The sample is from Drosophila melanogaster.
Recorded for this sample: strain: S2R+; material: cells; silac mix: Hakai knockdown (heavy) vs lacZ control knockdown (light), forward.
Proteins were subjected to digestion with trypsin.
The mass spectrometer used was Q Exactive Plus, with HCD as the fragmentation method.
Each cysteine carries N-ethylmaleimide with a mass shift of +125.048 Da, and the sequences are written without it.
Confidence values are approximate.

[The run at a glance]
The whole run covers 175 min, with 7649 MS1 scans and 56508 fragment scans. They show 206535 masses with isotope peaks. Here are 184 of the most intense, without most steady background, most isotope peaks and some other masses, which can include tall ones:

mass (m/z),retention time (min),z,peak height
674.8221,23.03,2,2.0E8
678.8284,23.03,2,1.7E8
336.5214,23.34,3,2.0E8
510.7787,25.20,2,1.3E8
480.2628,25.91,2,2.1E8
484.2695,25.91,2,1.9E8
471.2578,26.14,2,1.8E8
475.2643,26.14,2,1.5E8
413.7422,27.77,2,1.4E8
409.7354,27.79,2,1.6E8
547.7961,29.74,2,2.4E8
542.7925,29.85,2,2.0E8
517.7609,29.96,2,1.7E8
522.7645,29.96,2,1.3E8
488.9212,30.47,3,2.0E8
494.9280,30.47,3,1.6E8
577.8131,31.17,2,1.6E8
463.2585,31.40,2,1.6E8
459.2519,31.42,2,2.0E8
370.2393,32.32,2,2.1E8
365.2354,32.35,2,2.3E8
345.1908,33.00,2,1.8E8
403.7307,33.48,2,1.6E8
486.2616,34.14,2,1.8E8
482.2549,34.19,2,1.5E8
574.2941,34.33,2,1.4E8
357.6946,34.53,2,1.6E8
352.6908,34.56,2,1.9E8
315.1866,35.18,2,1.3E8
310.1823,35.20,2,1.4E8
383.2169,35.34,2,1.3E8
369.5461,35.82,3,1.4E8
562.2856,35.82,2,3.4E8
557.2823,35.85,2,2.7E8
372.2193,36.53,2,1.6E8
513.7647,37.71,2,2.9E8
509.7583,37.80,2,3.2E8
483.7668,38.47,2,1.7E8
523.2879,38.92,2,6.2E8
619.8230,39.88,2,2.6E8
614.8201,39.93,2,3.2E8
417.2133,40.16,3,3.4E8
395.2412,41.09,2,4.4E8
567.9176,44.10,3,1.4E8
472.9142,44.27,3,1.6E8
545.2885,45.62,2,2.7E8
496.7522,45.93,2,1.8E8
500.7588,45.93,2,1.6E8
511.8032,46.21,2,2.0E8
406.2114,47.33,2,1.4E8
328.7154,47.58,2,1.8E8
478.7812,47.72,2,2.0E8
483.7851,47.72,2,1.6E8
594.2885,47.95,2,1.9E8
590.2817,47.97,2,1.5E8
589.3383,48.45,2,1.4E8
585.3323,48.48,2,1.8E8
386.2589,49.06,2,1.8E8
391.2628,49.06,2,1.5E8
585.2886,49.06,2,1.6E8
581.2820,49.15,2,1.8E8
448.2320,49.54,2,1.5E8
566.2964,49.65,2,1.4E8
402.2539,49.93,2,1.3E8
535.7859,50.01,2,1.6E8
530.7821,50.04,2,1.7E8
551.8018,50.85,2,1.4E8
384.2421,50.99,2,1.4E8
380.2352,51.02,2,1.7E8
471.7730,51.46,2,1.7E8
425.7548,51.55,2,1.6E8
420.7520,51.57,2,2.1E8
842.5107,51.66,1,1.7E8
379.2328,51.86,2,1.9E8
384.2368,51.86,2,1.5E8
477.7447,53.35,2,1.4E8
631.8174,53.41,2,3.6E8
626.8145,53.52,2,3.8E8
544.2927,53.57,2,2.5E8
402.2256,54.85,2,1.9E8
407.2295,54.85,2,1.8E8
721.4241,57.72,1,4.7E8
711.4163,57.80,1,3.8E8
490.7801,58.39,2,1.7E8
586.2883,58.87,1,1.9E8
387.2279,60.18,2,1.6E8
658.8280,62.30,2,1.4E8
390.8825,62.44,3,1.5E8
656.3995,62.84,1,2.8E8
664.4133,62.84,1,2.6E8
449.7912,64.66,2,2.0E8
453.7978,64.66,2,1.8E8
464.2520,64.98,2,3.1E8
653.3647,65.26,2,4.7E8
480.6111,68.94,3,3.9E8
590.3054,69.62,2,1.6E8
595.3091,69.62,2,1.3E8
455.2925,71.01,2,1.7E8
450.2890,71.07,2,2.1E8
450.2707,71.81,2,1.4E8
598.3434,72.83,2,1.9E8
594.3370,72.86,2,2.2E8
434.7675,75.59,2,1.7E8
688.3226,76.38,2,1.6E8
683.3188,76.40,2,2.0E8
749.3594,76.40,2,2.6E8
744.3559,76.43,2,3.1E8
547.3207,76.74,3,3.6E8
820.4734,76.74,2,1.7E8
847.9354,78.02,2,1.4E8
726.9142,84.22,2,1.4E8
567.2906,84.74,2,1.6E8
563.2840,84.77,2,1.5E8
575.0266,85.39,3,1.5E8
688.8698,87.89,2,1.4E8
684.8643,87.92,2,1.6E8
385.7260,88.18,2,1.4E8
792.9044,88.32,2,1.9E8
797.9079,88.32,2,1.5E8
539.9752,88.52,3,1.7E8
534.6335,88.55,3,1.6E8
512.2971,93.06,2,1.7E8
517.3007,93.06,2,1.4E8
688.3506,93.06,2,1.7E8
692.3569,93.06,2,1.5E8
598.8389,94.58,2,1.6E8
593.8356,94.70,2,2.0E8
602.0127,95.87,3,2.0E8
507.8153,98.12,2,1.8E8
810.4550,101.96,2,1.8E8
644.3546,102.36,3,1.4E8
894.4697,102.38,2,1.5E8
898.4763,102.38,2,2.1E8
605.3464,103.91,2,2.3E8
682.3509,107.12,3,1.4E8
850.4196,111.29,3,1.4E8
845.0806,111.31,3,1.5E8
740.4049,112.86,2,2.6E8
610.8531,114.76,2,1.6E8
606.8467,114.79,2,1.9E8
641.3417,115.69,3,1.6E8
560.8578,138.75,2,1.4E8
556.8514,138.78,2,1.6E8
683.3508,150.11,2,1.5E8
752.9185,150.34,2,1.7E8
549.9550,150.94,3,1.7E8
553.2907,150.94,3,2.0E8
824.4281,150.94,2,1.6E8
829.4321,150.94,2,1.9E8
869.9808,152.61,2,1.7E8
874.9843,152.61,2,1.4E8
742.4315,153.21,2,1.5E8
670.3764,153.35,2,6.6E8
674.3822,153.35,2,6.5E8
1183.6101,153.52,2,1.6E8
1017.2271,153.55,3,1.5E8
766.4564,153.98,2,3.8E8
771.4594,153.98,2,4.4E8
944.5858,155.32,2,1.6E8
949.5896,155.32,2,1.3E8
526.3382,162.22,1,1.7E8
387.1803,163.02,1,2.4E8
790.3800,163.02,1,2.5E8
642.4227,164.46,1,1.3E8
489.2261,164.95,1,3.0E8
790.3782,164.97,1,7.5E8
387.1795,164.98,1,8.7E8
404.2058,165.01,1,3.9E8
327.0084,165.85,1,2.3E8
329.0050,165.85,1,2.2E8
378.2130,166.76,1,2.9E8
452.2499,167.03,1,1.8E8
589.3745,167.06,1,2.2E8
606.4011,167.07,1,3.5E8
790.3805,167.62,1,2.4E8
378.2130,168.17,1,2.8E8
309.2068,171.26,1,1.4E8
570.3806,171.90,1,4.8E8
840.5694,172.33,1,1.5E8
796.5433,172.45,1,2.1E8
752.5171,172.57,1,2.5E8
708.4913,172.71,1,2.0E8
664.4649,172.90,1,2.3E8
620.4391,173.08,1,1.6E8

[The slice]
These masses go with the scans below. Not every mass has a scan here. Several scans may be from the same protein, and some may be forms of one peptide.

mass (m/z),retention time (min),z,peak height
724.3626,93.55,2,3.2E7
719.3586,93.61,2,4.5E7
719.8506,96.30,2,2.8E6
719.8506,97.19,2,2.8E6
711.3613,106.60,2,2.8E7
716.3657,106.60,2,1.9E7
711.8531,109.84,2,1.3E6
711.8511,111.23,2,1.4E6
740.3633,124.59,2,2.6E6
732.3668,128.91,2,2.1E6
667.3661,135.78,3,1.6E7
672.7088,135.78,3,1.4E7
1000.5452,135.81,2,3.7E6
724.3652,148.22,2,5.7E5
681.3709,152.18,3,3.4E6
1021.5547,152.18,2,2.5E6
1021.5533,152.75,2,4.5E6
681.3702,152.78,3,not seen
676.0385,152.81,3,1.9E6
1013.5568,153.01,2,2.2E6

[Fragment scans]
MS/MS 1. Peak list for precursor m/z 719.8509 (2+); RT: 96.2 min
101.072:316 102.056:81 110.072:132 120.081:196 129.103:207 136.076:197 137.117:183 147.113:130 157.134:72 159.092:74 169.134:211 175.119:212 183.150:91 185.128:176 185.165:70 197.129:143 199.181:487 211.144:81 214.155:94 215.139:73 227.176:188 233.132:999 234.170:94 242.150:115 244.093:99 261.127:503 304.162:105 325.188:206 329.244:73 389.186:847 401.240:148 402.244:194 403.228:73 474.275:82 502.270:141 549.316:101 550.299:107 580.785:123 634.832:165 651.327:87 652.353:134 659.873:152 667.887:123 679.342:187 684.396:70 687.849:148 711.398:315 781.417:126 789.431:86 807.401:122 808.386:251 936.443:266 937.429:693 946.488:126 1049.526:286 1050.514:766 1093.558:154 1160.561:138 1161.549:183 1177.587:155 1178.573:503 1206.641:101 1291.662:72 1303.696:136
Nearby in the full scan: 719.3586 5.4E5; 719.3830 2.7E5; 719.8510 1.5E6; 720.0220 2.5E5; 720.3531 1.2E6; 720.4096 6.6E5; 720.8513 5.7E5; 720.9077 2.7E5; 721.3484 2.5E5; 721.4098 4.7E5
Plausible peptides:
1. M(ox)LQIEEEFVQ(deam)R 0.99
Matched peaks:
101.072: immonium Q
102.056: immonium E
120.081: immonium F
175.119: y1
197.129: b2-CH4SO
214.155: int. LQ-CO
233.132: a2
242.150: int. LQ
261.127: b2
304.162: y2
325.188: b3-CH4SO
389.186: b3
403.228: y3
474.275: a4
502.270: b4
550.299: y4
580.785: y9-H2O^2
679.342: y5
687.849: precursor-CH4SO^2
808.386: y6
937.429: y7
1050.514: y8
1160.561: y9-H2O
1161.549: y9-NH3
1178.573: y9
1291.662: y10

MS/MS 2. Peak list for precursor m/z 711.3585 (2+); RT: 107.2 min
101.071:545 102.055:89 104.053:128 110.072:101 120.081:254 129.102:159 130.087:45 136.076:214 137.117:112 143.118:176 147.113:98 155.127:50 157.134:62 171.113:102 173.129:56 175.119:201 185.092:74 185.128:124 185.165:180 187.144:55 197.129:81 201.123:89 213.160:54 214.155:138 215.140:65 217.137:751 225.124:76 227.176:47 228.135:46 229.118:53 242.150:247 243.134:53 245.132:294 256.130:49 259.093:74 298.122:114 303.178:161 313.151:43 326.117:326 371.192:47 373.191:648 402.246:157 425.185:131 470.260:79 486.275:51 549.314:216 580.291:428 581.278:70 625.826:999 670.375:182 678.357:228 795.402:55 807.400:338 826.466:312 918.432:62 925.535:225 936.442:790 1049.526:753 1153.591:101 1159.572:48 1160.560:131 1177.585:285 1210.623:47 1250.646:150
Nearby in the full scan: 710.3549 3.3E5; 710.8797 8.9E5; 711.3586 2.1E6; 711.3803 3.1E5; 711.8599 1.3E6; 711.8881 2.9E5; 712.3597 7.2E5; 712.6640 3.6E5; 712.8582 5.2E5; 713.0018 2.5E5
Plausible peptides:
1. MLQIEEEFVQR 0.99
Matched peaks:
101.071: immonium Q
102.055: immonium E
104.053: immonium M
120.081: immonium F
175.119: y1
214.155: int. LQ-CO
215.140: int. IE-CO
217.137: a2
225.124: int. IE-H2O
228.135: int. VQ
242.150: int. LQ
243.134: int. IE
245.132: b2
259.093: int. EE
303.178: y2
371.192: int. QIE
373.191: b3
402.246: y3
486.275: b4
549.314: y4
580.291: y9-H2O^2
678.357: y5
807.400: y6
918.432: y7-H2O
936.442: y7
1049.526: y8
1159.572: y9-H2O
1160.560: y9-NH3
1177.585: y9

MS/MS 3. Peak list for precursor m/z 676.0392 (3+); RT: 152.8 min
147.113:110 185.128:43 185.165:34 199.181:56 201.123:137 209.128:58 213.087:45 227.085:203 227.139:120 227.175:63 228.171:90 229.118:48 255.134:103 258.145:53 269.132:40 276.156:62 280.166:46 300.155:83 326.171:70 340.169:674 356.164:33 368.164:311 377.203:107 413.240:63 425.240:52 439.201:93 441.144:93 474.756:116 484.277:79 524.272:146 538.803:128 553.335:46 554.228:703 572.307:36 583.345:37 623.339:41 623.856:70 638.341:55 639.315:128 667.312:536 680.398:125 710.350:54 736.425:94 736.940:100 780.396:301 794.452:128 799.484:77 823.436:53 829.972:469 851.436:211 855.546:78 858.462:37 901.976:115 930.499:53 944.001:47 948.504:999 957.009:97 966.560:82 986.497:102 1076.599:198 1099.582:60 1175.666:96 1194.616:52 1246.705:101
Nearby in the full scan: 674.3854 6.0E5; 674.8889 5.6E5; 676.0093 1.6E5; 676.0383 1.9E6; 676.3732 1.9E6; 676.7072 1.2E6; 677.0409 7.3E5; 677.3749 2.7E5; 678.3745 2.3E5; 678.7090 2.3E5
Plausible peptides:
1. (+26)-ICADIIAVKPDLVFTEK 0.90
Matched peaks:
147.113: y1
185.128: int. IA
199.181: int. II-CO
201.123: int. DI-CO
213.087: int. PD
227.175: int. II
228.171: int. VK
229.118: int. DI
258.145: y2-H2O
276.156: y2
300.155: int. ADI
326.171: int. PDL
340.169: a2
368.164: b2
377.203: y3
413.240: int. ADII
425.240: int. PDLV
439.201: b3
474.756: y8^2
524.272: y4
538.803: y9^2
554.228: b4
572.307: int. PDLVF
623.339: y5
623.856: y11^2
639.315: a5
667.312: b5
680.398: y12^2
736.425: y6
736.940: y13^2
780.396: b6
794.452: y14^2
823.436: a7
829.972: y15^2
851.436: b7
930.499: y8-H2O
944.001: y16^2
948.504: y8
1076.599: y9
1246.705: y11

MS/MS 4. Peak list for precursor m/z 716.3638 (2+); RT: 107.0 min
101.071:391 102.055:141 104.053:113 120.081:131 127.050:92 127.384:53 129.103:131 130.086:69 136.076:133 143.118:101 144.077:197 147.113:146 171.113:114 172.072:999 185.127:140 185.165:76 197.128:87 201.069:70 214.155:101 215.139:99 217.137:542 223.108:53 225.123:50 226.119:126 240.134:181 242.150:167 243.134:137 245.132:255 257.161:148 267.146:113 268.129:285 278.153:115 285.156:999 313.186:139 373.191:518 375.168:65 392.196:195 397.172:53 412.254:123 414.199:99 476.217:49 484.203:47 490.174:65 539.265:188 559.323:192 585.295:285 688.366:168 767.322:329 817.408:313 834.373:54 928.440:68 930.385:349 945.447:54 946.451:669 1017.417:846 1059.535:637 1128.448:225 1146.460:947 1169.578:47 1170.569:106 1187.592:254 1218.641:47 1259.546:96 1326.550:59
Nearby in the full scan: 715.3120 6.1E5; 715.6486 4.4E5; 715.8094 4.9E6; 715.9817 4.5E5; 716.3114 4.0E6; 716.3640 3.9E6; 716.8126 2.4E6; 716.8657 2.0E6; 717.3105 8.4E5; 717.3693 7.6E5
Relative to scan 2, this peptide measures about 10.01 Da heavier. Shared peaks include that scan's b2 and b3. Shifted by that mass: scan 2's y1 to 185.127, y2 to 313.186, y3 to 412.254, y4 to 559.323, y5 to 688.366.
Plausible peptides:
1. MLQIEEEFVQR(+10) 0.99
Matched peaks:
101.071: immonium Q
102.055: immonium E
104.053: immonium M
120.081: immonium F
185.127: y1
217.137: a2
245.132: b2
313.186: y2
373.191: b3
412.254: y3
559.323: y4
585.295: y9-H2O^2
688.366: y5
817.408: y6
928.440: y7-H2O
946.451: y7
1059.535: y8
1169.578: y9-H2O
1170.569: y9-NH3
1187.592: y9

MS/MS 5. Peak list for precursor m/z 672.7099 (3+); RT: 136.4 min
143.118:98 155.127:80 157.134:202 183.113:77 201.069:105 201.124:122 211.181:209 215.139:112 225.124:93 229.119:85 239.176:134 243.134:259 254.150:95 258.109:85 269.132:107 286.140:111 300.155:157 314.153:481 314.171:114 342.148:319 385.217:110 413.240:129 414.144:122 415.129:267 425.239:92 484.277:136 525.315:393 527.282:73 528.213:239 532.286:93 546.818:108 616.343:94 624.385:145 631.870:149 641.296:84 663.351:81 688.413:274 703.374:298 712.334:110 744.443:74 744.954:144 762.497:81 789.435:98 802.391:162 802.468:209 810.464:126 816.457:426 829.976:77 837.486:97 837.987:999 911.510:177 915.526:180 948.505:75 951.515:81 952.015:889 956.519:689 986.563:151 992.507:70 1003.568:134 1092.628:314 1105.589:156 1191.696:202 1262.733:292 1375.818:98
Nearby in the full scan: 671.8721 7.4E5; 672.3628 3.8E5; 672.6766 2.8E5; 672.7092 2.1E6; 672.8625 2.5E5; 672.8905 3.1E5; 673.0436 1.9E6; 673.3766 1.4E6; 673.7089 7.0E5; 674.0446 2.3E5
Plausible peptides:
1. ICADIIAVK(+8)PDLVFTEK(+8) 0.99
Matched peaks:
155.127: y1
201.124: int. DI-CO
229.119: int. DI
300.155: int. ADI
314.153: a2
342.148: b2
385.217: y3
413.240: int. ADII
415.129: int. CAD
425.239: int. PDLV
528.213: b4
532.286: y4
546.818: y9^2
631.870: y11^2
641.296: b5
688.413: y12^2
744.443: y6
744.954: y13^2
802.468: y14^2
816.457: b14^2
837.987: y15^2
952.015: y16^2
956.519: y8
1092.628: y9
1191.696: y10
1262.733: y11
1375.818: y12

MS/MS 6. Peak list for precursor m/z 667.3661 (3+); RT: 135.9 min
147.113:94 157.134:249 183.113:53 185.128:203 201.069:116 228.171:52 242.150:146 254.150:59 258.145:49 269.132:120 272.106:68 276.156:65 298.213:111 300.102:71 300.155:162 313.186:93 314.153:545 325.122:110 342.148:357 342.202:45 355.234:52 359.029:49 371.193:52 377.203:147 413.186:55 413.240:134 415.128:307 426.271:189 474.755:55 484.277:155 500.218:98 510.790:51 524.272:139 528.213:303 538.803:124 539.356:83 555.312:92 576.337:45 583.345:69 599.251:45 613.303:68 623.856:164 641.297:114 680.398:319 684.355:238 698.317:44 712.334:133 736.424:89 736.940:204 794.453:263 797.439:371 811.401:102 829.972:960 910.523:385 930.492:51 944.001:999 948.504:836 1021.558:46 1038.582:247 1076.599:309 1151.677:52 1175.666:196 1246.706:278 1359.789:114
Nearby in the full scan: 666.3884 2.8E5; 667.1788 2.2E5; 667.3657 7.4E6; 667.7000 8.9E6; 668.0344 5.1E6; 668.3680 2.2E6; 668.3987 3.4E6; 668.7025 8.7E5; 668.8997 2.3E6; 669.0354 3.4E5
Against scan 5, this peptide measures about 16.03 Da lighter. Shared peaks include that scan's b2, b4 and b5. Moved by the same mass, divided by the ion's charge: scan 5's y9 to 1076.599, y9^2 to 538.803, y10 to 1175.666, y11 to 1246.706, y11^2 to 623.856.
Plausible peptides:
1. ICADIIAVKPDLVFTEK 0.99
Matched peaks:
147.113: y1
157.134: int. IA-CO
185.128: int. IA
228.171: int. VK
258.145: y2-H2O
272.106: int. CA-CO
276.156: y2
298.213: int. IIA
300.102: int. CA
300.155: int. ADI
314.153: a2
342.148: b2
342.202: int. DII
377.203: y3
413.186: b3
413.240: int. ADII
415.128: int. CAD
474.755: y8^2
500.218: a4
524.272: y4
528.213: b4
538.803: y9^2
613.303: a5
623.856: y11^2
641.297: b5
680.398: y12^2
736.424: y6
736.940: y13^2
794.453: y14^2
829.972: y15^2
930.492: y8-H2O
944.001: y16^2
948.504: y8
1076.599: y9
1175.666: y10
1246.706: y11
1359.789: y12

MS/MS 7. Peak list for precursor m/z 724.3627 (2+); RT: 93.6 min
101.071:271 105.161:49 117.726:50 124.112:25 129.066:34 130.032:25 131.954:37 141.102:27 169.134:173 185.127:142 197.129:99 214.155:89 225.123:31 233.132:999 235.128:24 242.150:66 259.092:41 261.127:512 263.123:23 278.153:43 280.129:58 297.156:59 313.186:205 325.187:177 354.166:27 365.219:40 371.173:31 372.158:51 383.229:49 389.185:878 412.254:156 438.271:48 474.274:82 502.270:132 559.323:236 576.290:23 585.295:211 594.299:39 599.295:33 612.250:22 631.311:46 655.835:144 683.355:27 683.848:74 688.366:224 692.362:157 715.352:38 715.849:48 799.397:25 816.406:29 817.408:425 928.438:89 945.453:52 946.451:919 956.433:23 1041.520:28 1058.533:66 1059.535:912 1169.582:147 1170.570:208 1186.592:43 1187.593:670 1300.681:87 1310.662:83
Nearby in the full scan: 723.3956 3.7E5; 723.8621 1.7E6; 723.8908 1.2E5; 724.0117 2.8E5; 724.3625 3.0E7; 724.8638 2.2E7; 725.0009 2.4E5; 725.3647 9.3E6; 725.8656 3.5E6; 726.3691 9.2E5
Relative to scan 4, the neutral mass is about 16.00 Da heavier. The peaks in common include scan 4's y2, y3, y4, y5, y6, y7, y8 and y9. Shifted by that mass: scan 4's b2 to 261.127, b3 to 389.185.
Plausible peptides:
1. M(ox)LQIEEEFVQR(+10) 0.99
Matched peaks:
101.071: immonium Q
185.127: y1
197.129: b2-CH4SO
214.155: int. LQ-CO
233.132: a2
242.150: int. LQ
259.092: int. EE
261.127: b2
313.186: y2
325.187: b3-CH4SO
371.173: b3-H2O
372.158: b3-NH3
389.185: b3
412.254: y3
438.271: b4-CH4SO
474.274: a4
502.270: b4
559.323: y4
585.295: y9-H2O^2
594.299: y9^2
631.311: b5
688.366: y5
692.362: precursor-CH4SO^2
715.352: precursor-H2O^2
715.849: precursor-NH3^2
799.397: y6-H2O
817.408: y6
928.438: y7-H2O
946.451: y7
1041.520: y8-H2O
1059.535: y8
1169.582: y9-H2O
1170.570: y9-NH3
1187.593: y9
1300.681: y10

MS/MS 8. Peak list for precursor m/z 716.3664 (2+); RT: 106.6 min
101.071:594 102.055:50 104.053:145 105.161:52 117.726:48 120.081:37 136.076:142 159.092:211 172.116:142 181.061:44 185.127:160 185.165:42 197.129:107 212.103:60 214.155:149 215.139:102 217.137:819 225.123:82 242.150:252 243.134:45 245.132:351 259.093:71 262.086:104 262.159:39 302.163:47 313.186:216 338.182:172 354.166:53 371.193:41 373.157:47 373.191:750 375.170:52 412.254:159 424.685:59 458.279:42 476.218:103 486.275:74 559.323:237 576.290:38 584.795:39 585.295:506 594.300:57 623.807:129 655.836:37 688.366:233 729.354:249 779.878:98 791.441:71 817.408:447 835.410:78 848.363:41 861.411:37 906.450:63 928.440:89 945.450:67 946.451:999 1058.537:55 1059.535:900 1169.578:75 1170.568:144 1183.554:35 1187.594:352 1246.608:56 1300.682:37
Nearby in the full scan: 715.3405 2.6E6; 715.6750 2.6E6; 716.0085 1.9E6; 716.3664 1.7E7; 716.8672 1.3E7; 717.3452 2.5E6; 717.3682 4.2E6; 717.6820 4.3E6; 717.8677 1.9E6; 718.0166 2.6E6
Same precursor as scan 4 and at about the same time. Recurring here: scan 4's y2, y3, y4, y5, y6, y7, y8 and y9.
Plausible peptides:
1. MLQIEEEFVQR(+10) 0.99
Matched peaks:
101.071: immonium Q
102.055: immonium E
104.053: immonium M
120.081: immonium F
185.127: y1
214.155: int. LQ-CO
215.139: int. IE-CO
217.137: a2
225.123: int. IE-H2O
242.150: int. LQ
243.134: int. IE
245.132: b2
259.093: int. EE
313.186: y2
371.193: int. QIE
373.191: b3
412.254: y3
458.279: a4
486.275: b4
559.323: y4
585.295: y9-H2O^2
594.300: y9^2
688.366: y5
817.408: y6
928.440: y7-H2O
946.451: y7
1059.535: y8
1169.578: y9-H2O
1170.568: y9-NH3
1187.594: y9
1300.682: y10

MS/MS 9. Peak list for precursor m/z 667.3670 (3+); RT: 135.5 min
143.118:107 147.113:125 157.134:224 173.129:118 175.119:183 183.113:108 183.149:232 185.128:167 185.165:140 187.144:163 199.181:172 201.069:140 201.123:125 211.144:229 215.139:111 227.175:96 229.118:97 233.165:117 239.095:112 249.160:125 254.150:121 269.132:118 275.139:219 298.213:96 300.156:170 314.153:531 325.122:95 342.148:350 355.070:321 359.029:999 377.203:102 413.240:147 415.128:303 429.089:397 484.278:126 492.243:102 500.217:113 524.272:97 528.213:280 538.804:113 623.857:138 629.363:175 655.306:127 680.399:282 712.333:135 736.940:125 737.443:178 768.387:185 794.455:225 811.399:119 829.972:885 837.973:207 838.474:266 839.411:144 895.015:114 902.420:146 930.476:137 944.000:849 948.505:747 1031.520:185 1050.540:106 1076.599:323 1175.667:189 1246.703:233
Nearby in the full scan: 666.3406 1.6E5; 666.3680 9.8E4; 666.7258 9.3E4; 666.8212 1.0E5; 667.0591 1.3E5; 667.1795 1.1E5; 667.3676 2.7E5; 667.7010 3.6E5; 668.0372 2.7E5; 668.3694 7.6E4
Same precursor as scan 6 and at about the same time. Recurring here: scan 6's y10, y11, y11^2, y12^2, y13^2, y14^2, y15^2 and y16^2.
Plausible peptides:
1. ICADIIAVKPDLVFTEK 0.99
Matched peaks:
147.113: y1
157.134: int. IA-CO
185.128: int. IA
199.181: int. II-CO
201.123: int. DI-CO
227.175: int. II
229.118: int. DI
298.213: int. IIA
300.156: int. ADI
314.153: a2
342.148: b2
377.203: y3
413.240: int. ADII
415.128: int. CAD
500.217: a4
524.272: y4
528.213: b4
538.804: y9^2
623.857: y11^2
680.399: y12^2
736.940: y13^2
737.443: y13^2 iso1
794.455: y14^2
829.972: y15^2
944.000: y16^2
948.505: y8
1076.599: y9
1175.667: y10
1246.703: y11

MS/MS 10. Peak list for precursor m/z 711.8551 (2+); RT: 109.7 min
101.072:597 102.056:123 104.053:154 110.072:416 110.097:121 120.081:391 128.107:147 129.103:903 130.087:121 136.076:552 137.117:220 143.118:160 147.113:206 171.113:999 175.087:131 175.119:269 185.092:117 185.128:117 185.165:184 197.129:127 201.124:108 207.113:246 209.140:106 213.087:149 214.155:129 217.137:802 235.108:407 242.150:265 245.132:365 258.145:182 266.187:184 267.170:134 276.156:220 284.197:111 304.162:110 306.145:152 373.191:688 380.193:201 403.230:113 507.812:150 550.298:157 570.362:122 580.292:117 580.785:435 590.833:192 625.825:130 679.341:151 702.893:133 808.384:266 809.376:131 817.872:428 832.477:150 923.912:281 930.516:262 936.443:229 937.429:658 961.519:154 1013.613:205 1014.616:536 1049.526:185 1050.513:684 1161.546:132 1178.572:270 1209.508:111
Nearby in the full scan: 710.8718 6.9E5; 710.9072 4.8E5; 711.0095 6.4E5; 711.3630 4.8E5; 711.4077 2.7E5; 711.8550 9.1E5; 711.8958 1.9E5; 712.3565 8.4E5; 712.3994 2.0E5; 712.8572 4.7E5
Against scan 2, the neutral mass is about 0.99 Da heavier. Shared peaks include scan 2's b2, b3 and y1. Moved by the same mass: that scan's y3 to 403.230, y4 to 550.298, y5 to 679.341, y6 to 808.384, y7 to 937.429.
Plausible peptides:
1. MLQIEEEFVQ(deam)R 0.99
Matched peaks:
101.072: immonium Q
102.056: immonium E
104.053: immonium M
120.081: immonium F
175.119: y1
217.137: a2
245.132: b2
304.162: y2
373.191: b3
403.230: y3
550.298: y4
580.785: y9-H2O^2
679.341: y5
808.384: y6
937.429: y7
1050.513: y8
1161.546: y9-NH3
1178.572: y9

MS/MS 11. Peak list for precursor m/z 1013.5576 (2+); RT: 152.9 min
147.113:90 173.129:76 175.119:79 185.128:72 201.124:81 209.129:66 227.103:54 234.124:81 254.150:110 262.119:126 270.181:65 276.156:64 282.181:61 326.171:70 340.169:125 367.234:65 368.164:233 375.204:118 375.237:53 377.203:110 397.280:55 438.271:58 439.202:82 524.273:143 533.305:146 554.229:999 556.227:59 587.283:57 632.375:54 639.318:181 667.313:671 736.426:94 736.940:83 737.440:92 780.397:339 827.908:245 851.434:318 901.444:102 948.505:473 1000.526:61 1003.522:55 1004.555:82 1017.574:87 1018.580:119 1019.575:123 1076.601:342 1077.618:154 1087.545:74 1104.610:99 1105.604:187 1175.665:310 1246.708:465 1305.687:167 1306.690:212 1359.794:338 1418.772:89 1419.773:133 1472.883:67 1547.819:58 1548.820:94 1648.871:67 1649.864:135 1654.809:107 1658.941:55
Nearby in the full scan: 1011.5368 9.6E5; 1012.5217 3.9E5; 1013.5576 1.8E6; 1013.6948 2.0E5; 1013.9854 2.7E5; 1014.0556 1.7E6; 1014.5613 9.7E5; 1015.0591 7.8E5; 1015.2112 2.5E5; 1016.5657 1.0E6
Same neutral mass as scan 3, in a different charge state and at about the same time. Recurring here: that scan's y2, y3, y4, y6, y8, y9, y11 and y13^2.
Plausible peptides:
1. (+26)-ICADIIAVKPDLVFTEK 0.90
Matched peaks:
147.113: y1
185.128: int. IA
276.156: y2
326.171: int. PDL
340.169: a2
368.164: b2
377.203: y3
397.280: int. IIAV
439.202: b3
524.273: y4
554.229: b4
639.318: a5
667.313: b5
736.426: y6
736.940: y13^2
737.440: y13^2 iso1
780.397: b6
851.434: b7
948.505: y8
1004.555: precursor-H2O^2
1076.601: y9
1246.708: y11
1359.794: y12
1472.883: y13
1658.941: y15

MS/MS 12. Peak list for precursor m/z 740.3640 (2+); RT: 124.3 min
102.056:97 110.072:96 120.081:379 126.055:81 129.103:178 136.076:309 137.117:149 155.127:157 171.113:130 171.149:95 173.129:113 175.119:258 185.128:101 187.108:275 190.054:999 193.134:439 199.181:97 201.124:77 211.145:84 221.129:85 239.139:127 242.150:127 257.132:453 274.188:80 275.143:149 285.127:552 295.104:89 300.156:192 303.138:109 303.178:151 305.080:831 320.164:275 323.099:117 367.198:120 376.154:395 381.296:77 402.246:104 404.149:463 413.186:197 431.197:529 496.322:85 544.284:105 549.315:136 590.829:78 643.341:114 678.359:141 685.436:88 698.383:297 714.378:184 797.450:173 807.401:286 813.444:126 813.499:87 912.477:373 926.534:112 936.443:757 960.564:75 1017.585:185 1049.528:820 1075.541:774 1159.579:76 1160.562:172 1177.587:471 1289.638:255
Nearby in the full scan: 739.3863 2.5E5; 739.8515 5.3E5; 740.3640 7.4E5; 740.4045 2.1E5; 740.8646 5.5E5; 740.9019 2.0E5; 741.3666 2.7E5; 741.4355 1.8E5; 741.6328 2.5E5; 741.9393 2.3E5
Against scan 2, this peptide measures about 58.01 Da heavier. Shared peaks include that scan's y2, y3, y4, y5, y6, y7, y8 and y9. Moved by the same mass: that scan's b2 to 303.138, b3 to 431.197, b4 to 544.284.
Plausible peptides:
1. (ac)-M(ox)LQIEEEFVQR 0.90
Matched peaks:
102.056: immonium E
120.081: immonium F
175.119: y1
190.054: b1
239.139: b2-CH4SO
242.150: int. LQ
275.143: a2
285.127: b2-H2O
303.138: b2
303.178: y2
367.198: b3-CH4SO
402.246: y3
413.186: b3-H2O
431.197: b3
544.284: b4
549.315: y4
678.359: y5
807.401: y6
936.443: y7
1049.528: y8
1159.579: y9-H2O
1160.562: y9-NH3
1177.587: y9

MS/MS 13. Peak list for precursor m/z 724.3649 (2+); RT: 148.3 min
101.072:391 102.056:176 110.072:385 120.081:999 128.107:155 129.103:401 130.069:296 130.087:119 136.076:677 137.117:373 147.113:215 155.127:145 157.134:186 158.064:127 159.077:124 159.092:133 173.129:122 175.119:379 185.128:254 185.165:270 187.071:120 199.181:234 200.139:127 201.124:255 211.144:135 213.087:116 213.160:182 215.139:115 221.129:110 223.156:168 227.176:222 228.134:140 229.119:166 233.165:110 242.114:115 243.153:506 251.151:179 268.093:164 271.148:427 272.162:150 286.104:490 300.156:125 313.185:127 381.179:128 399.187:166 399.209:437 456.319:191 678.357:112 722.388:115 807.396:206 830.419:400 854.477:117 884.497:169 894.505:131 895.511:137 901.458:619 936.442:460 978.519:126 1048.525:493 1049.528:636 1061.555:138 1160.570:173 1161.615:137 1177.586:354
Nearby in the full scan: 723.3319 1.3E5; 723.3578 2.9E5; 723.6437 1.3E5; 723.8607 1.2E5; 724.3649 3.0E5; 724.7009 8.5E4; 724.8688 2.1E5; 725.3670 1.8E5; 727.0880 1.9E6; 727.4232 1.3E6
Against scan 2, this peptide measures about 26.01 Da heavier. The peaks in common include that scan's y1, y5, y6, y7, y8 and y9. Moved by the same mass: that scan's b2 to 271.148, b3 to 399.209.
Plausible peptides:
1. (+26)-MLQIEEEFVQR 0.85
Matched peaks:
101.072: immonium Q
102.056: immonium E
120.081: immonium F
130.069: a1
158.064: b1
175.119: y1
243.153: a2
271.148: b2
399.209: b3
678.357: y5
807.396: y6
936.442: y7
1049.528: y8
1160.570: y9-NH3
1177.586: y9

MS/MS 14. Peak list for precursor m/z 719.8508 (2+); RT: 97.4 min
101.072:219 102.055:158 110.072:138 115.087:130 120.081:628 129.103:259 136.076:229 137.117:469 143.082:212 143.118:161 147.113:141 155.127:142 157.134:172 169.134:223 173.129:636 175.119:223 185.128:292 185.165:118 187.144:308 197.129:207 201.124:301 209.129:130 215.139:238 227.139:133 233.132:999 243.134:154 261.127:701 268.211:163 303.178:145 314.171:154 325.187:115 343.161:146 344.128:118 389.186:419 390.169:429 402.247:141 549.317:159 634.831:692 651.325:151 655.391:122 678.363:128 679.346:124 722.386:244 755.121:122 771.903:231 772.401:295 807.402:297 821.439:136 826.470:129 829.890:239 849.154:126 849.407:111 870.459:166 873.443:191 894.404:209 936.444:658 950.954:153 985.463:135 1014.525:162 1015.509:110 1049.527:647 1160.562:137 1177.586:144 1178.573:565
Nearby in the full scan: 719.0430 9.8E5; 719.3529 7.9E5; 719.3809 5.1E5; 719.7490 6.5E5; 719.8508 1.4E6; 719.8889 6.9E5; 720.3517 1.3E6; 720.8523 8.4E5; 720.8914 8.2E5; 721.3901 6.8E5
The same precursor as scan 1. A modification may sit on another residue here, which would move the fragments between the two sites. Recurring here: scan 1's b2, y1 and y9.
Plausible peptides:
1. M(ox)LQ(deam)IEEEFVQR 0.98
Matched peaks:
101.072: immonium Q
102.055: immonium E
120.081: immonium F
175.119: y1
197.129: b2-CH4SO
233.132: a2
261.127: b2
303.178: y2
390.169: b3
402.247: y3
549.317: y4
678.363: y5
807.402: y6
936.444: y7
1049.527: y8
1160.562: y9-H2O
1178.573: y9

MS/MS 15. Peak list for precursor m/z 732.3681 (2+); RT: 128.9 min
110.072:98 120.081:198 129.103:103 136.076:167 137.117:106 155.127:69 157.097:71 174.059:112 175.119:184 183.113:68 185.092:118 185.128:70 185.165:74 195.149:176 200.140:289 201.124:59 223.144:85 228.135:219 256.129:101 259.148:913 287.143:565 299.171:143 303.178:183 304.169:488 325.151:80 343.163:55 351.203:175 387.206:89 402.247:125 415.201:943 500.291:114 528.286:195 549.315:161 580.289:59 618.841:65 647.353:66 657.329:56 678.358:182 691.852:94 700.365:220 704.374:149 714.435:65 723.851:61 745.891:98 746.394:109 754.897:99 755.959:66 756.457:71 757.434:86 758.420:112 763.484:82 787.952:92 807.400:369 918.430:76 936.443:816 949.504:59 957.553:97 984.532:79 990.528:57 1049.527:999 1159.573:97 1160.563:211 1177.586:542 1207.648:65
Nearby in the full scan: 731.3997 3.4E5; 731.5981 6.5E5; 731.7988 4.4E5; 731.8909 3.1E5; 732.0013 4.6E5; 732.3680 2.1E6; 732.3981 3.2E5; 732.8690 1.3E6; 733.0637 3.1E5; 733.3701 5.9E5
Against scan 12, the neutral mass is about 15.99 Da lighter. The peaks in common include that scan's y2, y3, y4, y5, y6, y7, y8 and y9. Moved by the same mass: scan 12's b1 to 174.059, b2 to 287.143, b3 to 415.201, b4 to 528.286.
Plausible peptides:
1. (ac)-MLQIEEEFVQR 0.85
Matched peaks:
120.081: immonium F
174.059: b1
175.119: y1
200.140: int. VQ-CO
228.135: int. VQ
259.148: a2
287.143: b2
303.178: y2
387.206: a3
402.247: y3
415.201: b3
500.291: a4
528.286: b4
549.315: y4
580.289: y9-H2O^2
657.329: b5
678.358: y5
723.851: precursor-NH3^2
807.400: y6
918.430: y7-H2O
936.443: y7
1049.527: y8
1159.573: y9-H2O
1160.563: y9-NH3
1177.586: y9

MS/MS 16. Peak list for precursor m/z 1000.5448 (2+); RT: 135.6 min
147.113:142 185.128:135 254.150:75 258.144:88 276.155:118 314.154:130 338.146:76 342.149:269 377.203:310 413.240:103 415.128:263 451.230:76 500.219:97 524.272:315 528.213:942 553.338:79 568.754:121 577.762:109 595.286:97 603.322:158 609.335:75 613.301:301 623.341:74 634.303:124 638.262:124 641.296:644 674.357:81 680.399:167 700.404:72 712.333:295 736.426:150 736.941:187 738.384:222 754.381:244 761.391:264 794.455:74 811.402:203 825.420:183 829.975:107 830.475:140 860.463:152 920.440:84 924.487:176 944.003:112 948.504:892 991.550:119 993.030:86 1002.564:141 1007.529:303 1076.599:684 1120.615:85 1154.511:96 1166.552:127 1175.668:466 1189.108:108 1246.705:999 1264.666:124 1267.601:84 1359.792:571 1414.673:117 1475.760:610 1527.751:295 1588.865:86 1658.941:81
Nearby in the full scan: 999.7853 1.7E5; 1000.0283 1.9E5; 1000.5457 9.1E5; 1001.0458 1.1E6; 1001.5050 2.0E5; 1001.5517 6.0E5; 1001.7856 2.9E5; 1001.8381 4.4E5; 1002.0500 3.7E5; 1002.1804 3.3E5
The same neutral mass as scan 6, at another charge and at about the same time. The peaks in common include scan 6's y10, y11, y12, y12^2, y13^2, y14^2, y15^2 and y16^2.
Plausible peptides:
1. ICADIIAVKPDLVFTEK 0.99
Matched peaks:
147.113: y1
185.128: int. IA
258.144: y2-H2O
276.155: y2
314.154: a2
342.149: b2
377.203: y3
413.240: int. ADII
415.128: int. CAD
500.219: a4
524.272: y4
528.213: b4
613.301: a5
623.341: y5
641.296: b5
680.399: y12^2
736.426: y6
736.941: y13^2
754.381: b6
794.455: y14^2
825.420: b7
829.975: y15^2
830.475: y15^2 iso1
924.487: b8
944.003: y16^2
948.504: y8
1076.599: y9
1175.668: y10
1246.705: y11
1264.666: b11
1359.792: y12
1658.941: y15

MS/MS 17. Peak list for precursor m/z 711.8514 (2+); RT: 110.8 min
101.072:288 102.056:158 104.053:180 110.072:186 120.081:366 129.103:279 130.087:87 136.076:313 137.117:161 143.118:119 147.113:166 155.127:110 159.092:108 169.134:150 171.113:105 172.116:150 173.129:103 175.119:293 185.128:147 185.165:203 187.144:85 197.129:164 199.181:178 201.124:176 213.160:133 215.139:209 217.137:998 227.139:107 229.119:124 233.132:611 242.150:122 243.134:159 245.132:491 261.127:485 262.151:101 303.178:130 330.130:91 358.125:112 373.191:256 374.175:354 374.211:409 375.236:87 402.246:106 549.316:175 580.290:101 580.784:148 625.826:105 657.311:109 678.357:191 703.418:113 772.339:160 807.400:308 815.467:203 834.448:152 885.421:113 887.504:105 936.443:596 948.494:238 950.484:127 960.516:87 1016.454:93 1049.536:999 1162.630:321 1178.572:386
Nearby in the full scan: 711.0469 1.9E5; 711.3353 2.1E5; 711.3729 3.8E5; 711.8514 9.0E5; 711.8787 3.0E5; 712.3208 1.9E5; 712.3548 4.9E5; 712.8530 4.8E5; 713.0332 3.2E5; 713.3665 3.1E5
The same precursor as scan 10. A modification may sit on another residue here, which would move the fragments between the two sites. Shared peaks include scan 10's b2, y1 and y9.
Plausible peptides:
1. MLQ(deam)IEEEFVQR 0.99
Matched peaks:
101.072: immonium Q
102.056: immonium E
104.053: immonium M
120.081: immonium F
175.119: y1
215.139: int. LQ(deam)-CO
217.137: a2
243.134: int. LQ(deam)
245.132: b2
303.178: y2
374.175: b3
402.246: y3
549.316: y4
580.784: y9-H2O^2
678.357: y5
807.400: y6
936.443: y7
1049.536: y8
1178.572: y9

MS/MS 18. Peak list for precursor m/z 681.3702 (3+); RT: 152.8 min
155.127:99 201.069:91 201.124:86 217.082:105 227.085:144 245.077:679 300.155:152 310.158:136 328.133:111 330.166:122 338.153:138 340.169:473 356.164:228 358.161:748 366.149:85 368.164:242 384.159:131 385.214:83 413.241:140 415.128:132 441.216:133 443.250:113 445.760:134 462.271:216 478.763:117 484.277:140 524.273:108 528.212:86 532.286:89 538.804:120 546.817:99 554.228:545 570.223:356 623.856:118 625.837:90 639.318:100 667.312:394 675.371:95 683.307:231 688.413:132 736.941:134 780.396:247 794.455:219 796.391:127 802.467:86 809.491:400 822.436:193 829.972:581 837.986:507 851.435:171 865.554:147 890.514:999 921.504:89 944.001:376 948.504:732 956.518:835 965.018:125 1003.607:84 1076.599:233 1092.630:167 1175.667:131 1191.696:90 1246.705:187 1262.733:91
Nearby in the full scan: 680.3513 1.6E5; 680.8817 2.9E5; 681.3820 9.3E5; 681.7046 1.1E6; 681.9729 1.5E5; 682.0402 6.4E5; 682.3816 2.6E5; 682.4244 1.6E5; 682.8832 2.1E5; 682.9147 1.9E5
Compared with scan 9, the neutral mass is about 42.01 Da heavier. The peaks in common include that scan's y9^2, y10, y11, y11^2, y13^2, y14^2, y15^2 and y16^2. Shifted by that mass: scan 9's b2 to 384.159, b4 to 570.223.
Plausible peptides:
1. (ac)-ICADIIAVKPDLVFTEK 0.80
Matched peaks:
300.155: int. ADI
356.164: a2
366.149: b2-H2O
384.159: b2
413.241: int. ADII
415.128: int. CAD
524.273: y4
528.212: int. CADI
538.804: y9^2
570.223: b4
623.856: y11^2
683.307: b5
736.941: y13^2
794.455: y14^2
796.391: b6
829.972: y15^2
944.001: y16^2
948.504: y8
1076.599: y9
1175.667: y10
1246.705: y11

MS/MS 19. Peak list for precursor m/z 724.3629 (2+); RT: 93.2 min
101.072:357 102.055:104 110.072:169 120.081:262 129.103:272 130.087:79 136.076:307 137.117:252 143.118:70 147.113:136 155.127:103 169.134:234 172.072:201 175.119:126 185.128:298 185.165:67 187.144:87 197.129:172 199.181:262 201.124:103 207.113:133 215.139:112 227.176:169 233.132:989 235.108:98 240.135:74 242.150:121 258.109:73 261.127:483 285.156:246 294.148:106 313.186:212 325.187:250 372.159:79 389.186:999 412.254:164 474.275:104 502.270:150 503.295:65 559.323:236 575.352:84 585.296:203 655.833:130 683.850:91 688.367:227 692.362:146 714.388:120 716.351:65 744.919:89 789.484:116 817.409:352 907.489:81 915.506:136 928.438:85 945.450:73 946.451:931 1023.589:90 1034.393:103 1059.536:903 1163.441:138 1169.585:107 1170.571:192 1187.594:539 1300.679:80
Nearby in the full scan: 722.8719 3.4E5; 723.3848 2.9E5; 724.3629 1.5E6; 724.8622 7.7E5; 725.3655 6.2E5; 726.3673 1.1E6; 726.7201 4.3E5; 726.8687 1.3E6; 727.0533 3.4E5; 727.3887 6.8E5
Same precursor as scan 7 and at about the same time. The peaks in common include scan 7's y3, y4, y5, y6, y7, y8, y9 and y10.
Plausible peptides:
1. M(ox)LQIEEEFVQR(+10) 0.99
Matched peaks:
101.072: immonium Q
102.055: immonium E
120.081: immonium F
185.128: y1
197.129: b2-CH4SO
233.132: a2
242.150: int. LQ
261.127: b2
313.186: y2
325.187: b3-CH4SO
372.159: b3-NH3
389.186: b3
412.254: y3
474.275: a4
502.270: b4
559.323: y4
585.296: y9-H2O^2
688.367: y5
692.362: precursor-CH4SO^2
817.409: y6
928.438: y7-H2O
946.451: y7
1059.536: y8
1169.585: y9-H2O
1170.571: y9-NH3
1187.594: y9
1300.679: y10

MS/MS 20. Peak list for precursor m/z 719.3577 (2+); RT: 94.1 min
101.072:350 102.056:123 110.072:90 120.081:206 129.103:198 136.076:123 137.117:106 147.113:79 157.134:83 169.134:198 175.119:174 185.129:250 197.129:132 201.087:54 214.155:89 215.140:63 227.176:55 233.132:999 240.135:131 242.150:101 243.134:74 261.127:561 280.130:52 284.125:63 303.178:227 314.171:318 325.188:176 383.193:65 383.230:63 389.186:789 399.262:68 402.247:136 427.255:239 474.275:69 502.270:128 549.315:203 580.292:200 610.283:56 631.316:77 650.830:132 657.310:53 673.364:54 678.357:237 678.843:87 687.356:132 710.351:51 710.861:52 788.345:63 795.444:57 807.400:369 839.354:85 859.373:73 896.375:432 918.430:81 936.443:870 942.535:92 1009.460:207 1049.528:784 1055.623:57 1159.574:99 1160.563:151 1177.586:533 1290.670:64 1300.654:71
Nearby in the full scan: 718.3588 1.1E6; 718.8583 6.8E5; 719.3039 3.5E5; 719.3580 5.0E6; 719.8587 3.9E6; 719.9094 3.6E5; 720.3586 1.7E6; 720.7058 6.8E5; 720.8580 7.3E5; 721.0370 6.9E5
Compared with scan 14, this peptide measures about 0.99 Da lighter. The peaks in common include scan 14's y1, y2, y3, y4, y5, y6, y7 and y8. Shifted by that mass: that scan's b3 to 389.186, y9 to 1177.586.
Plausible peptides:
1. M(ox)LQIEEEFVQR 0.99
Matched peaks:
101.072: immonium Q
102.056: immonium E
120.081: immonium F
175.119: y1
197.129: b2-CH4SO
214.155: int. LQ-CO
215.140: int. IE-CO
233.132: a2
242.150: int. LQ
243.134: int. IE
261.127: b2
303.178: y2
325.188: b3-CH4SO
389.186: b3
402.247: y3
474.275: a4
502.270: b4
549.315: y4
580.292: y9-H2O^2
631.316: b5
678.357: y5
687.356: precursor-CH4SO^2
710.351: precursor-H2O^2
807.400: y6
918.430: y7-H2O
936.443: y7
1049.528: y8
1159.574: y9-H2O
1160.563: y9-NH3
1177.586: y9
1290.670: y10

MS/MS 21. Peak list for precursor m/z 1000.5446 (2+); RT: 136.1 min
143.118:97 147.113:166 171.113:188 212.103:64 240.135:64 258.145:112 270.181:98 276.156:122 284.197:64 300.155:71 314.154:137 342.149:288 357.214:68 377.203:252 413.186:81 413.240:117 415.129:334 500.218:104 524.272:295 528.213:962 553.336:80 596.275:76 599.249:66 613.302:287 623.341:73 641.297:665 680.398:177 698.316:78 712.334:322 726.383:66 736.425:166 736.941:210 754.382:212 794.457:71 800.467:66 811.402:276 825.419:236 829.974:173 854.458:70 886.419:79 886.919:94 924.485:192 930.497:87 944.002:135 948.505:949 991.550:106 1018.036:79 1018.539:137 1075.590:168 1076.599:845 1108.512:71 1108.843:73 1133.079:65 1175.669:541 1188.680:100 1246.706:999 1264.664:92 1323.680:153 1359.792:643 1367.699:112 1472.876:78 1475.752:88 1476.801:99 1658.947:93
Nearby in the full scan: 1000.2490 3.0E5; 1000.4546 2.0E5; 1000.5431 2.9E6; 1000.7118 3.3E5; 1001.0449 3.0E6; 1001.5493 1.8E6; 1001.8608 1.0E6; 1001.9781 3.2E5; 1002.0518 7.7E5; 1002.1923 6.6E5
The same precursor as scan 16 and at about the same time. The peaks in common include scan 16's y11, y12, y12^2, y13^2, y14^2, y15, y15^2 and y16^2.
Plausible peptides:
1. ICADIIAVKPDLVFTEK 0.99
Matched peaks:
143.118: int. AV-CO
147.113: y1
171.113: int. AV
258.145: y2-H2O
276.156: y2
284.197: int. IAV
300.155: int. ADI
314.154: a2
342.149: b2
377.203: y3
413.186: b3
413.240: int. ADII
415.129: int. CAD
500.218: a4
524.272: y4
528.213: b4
613.302: a5
623.341: y5
641.297: b5
680.398: y12^2
726.383: a6
736.425: y6
736.941: y13^2
754.382: b6
794.457: y14^2
825.419: b7
829.974: y15^2
854.458: b15-NH3^2
924.485: b8
930.497: y8-H2O
944.002: y16^2
948.505: y8
1076.599: y9
1175.669: y10
1246.706: y11
1264.664: b11
1359.792: y12
1472.876: y13
1658.947: y15

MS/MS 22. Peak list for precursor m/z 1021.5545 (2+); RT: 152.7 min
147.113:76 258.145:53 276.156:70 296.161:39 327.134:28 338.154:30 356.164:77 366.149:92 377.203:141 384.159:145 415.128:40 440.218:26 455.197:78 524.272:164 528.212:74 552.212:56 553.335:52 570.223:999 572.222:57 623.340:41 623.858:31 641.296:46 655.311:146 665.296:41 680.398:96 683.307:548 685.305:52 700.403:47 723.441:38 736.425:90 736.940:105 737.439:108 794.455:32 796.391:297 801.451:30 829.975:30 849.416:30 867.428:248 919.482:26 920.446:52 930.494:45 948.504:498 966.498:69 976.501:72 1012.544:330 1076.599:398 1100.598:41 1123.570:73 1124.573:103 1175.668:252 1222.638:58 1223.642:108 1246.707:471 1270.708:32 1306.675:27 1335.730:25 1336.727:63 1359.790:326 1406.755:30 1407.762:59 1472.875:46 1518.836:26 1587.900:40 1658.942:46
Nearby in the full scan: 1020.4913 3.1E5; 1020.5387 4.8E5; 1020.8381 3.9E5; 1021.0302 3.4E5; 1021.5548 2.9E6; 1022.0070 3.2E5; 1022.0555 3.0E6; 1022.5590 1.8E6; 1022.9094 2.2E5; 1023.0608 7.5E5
Against scan 9, the neutral mass is about 42.02 Da heavier. Recurring here: scan 9's y9, y10, y11, y11^2, y12^2, y13^2, y14^2 and y15^2. Moved by the same mass: scan 9's b2 to 384.159, b4 to 570.223.
Plausible peptides:
1. (ac)-ICADIIAVKPDLVFTEK 0.85
Matched peaks:
147.113: y1
258.145: y2-H2O
276.156: y2
356.164: a2
366.149: b2-H2O
377.203: y3
384.159: b2
415.128: int. CAD
455.197: b3
524.272: y4
528.212: int. CADI
552.212: b4-H2O
570.223: b4
623.340: y5
623.858: y11^2
655.311: a5
665.296: b5-H2O
680.398: y12^2
683.307: b5
736.425: y6
736.940: y13^2
737.439: y13^2 iso1
794.455: y14^2
796.391: b6
829.975: y15^2
849.416: b7-H2O
867.428: b7
930.494: y8-H2O
948.504: y8
966.498: b8
1012.544: precursor-H2O^2
1076.599: y9
1175.668: y10
1246.707: y11
1306.675: b11
1359.790: y12
1472.875: y13
1518.836: b13
1587.900: y14
1658.942: y15

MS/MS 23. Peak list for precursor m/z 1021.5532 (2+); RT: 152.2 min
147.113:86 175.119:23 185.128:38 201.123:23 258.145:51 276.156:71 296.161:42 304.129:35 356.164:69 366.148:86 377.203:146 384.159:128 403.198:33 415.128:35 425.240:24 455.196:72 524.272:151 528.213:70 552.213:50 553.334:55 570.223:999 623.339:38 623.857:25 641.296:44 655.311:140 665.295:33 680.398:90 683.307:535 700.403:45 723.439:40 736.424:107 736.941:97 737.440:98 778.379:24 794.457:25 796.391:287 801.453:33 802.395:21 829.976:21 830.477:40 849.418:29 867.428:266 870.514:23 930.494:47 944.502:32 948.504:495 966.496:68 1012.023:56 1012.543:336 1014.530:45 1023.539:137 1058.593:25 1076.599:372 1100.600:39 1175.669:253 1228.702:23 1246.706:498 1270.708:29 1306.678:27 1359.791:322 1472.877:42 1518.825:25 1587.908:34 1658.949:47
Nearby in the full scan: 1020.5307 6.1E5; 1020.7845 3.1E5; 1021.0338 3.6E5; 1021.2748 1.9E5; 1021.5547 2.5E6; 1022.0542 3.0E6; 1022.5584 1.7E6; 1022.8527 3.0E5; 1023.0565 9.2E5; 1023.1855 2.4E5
Same precursor as scan 22. The peaks in common include that scan's y12, y12^2, y13, y13^2, y14, y14^2, y15 and y15^2.
Plausible peptides:
1. (ac)-ICADIIAVKPDLVFTEK 0.85
Matched peaks:
147.113: y1
185.128: int. IA
258.145: y2-H2O
276.156: y2
356.164: a2
366.148: b2-H2O
377.203: y3
384.159: b2
415.128: int. CAD
425.240: int. PDLV
455.196: b3
524.272: y4
528.213: int. CADI
552.213: b4-H2O
570.223: b4
623.339: y5
623.857: y11^2
655.311: a5
665.295: b5-H2O
680.398: y12^2
683.307: b5
736.424: y6
736.941: y13^2
737.440: y13^2 iso1
778.379: b6-H2O
794.457: y14^2
796.391: b6
829.976: y15^2
830.477: y15^2 iso1
849.418: b7-H2O
867.428: b7
930.494: y8-H2O
948.504: y8
966.496: b8
1012.543: precursor-H2O^2
1058.593: y9-H2O
1076.599: y9
1175.669: y10
1228.702: y11-H2O
1246.706: y11
1306.678: b11
1359.791: y12
1472.877: y13
1518.825: b13
1587.908: y14
1658.949: y15

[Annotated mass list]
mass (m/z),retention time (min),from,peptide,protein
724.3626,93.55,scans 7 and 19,M(ox)LQIEEEFVQR(+10),CCT3
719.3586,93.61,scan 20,M(ox)LQIEEEFVQR,CCT3
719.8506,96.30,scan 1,M(ox)LQIEEEFVQ(deam)R,CCT3
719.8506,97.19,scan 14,M(ox)LQ(deam)IEEEFVQR,CCT3
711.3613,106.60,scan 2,MLQIEEEFVQR,CCT3
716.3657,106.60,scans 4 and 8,MLQIEEEFVQR(+10),CCT3
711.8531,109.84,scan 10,MLQIEEEFVQ(deam)R,CCT3
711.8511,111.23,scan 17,MLQ(deam)IEEEFVQR,CCT3
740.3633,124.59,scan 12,(ac)-M(ox)LQIEEEFVQR,CCT3
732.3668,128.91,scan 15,(ac)-MLQIEEEFVQR,CCT3
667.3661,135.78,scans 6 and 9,ICADIIAVKPDLVFTEK,CCT3
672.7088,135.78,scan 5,ICADIIAVK(+8)PDLVFTEK(+8),CCT3
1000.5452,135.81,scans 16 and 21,ICADIIAVKPDLVFTEK,CCT3
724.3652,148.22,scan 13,(+26)-MLQIEEEFVQR,CCT3
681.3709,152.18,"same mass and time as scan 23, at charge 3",(ac)-ICADIIAVKPDLVFTEK,CCT3
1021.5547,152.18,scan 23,(ac)-ICADIIAVKPDLVFTEK,CCT3
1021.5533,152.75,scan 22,(ac)-ICADIIAVKPDLVFTEK,CCT3
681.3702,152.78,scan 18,(ac)-ICADIIAVKPDLVFTEK (uncertain),"CCT3, if the peptide is right"
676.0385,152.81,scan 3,(+26)-ICADIIAVKPDLVFTEK,CCT3
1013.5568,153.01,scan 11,(+26)-ICADIIAVKPDLVFTEK,CCT3

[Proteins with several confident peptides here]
- Scans 1, 2, 3, 4, 5, 6, 7, 8, 9, 10, 11, 12, 13, 14, 15, 16, 17, 19, 20, 21, 22 and 23: 2 peptides of T-complex protein 1 subunit gamma (CCT3, P48605). These scans cover residues 269-296 of its 544 residues. Scan 18 may belong here too.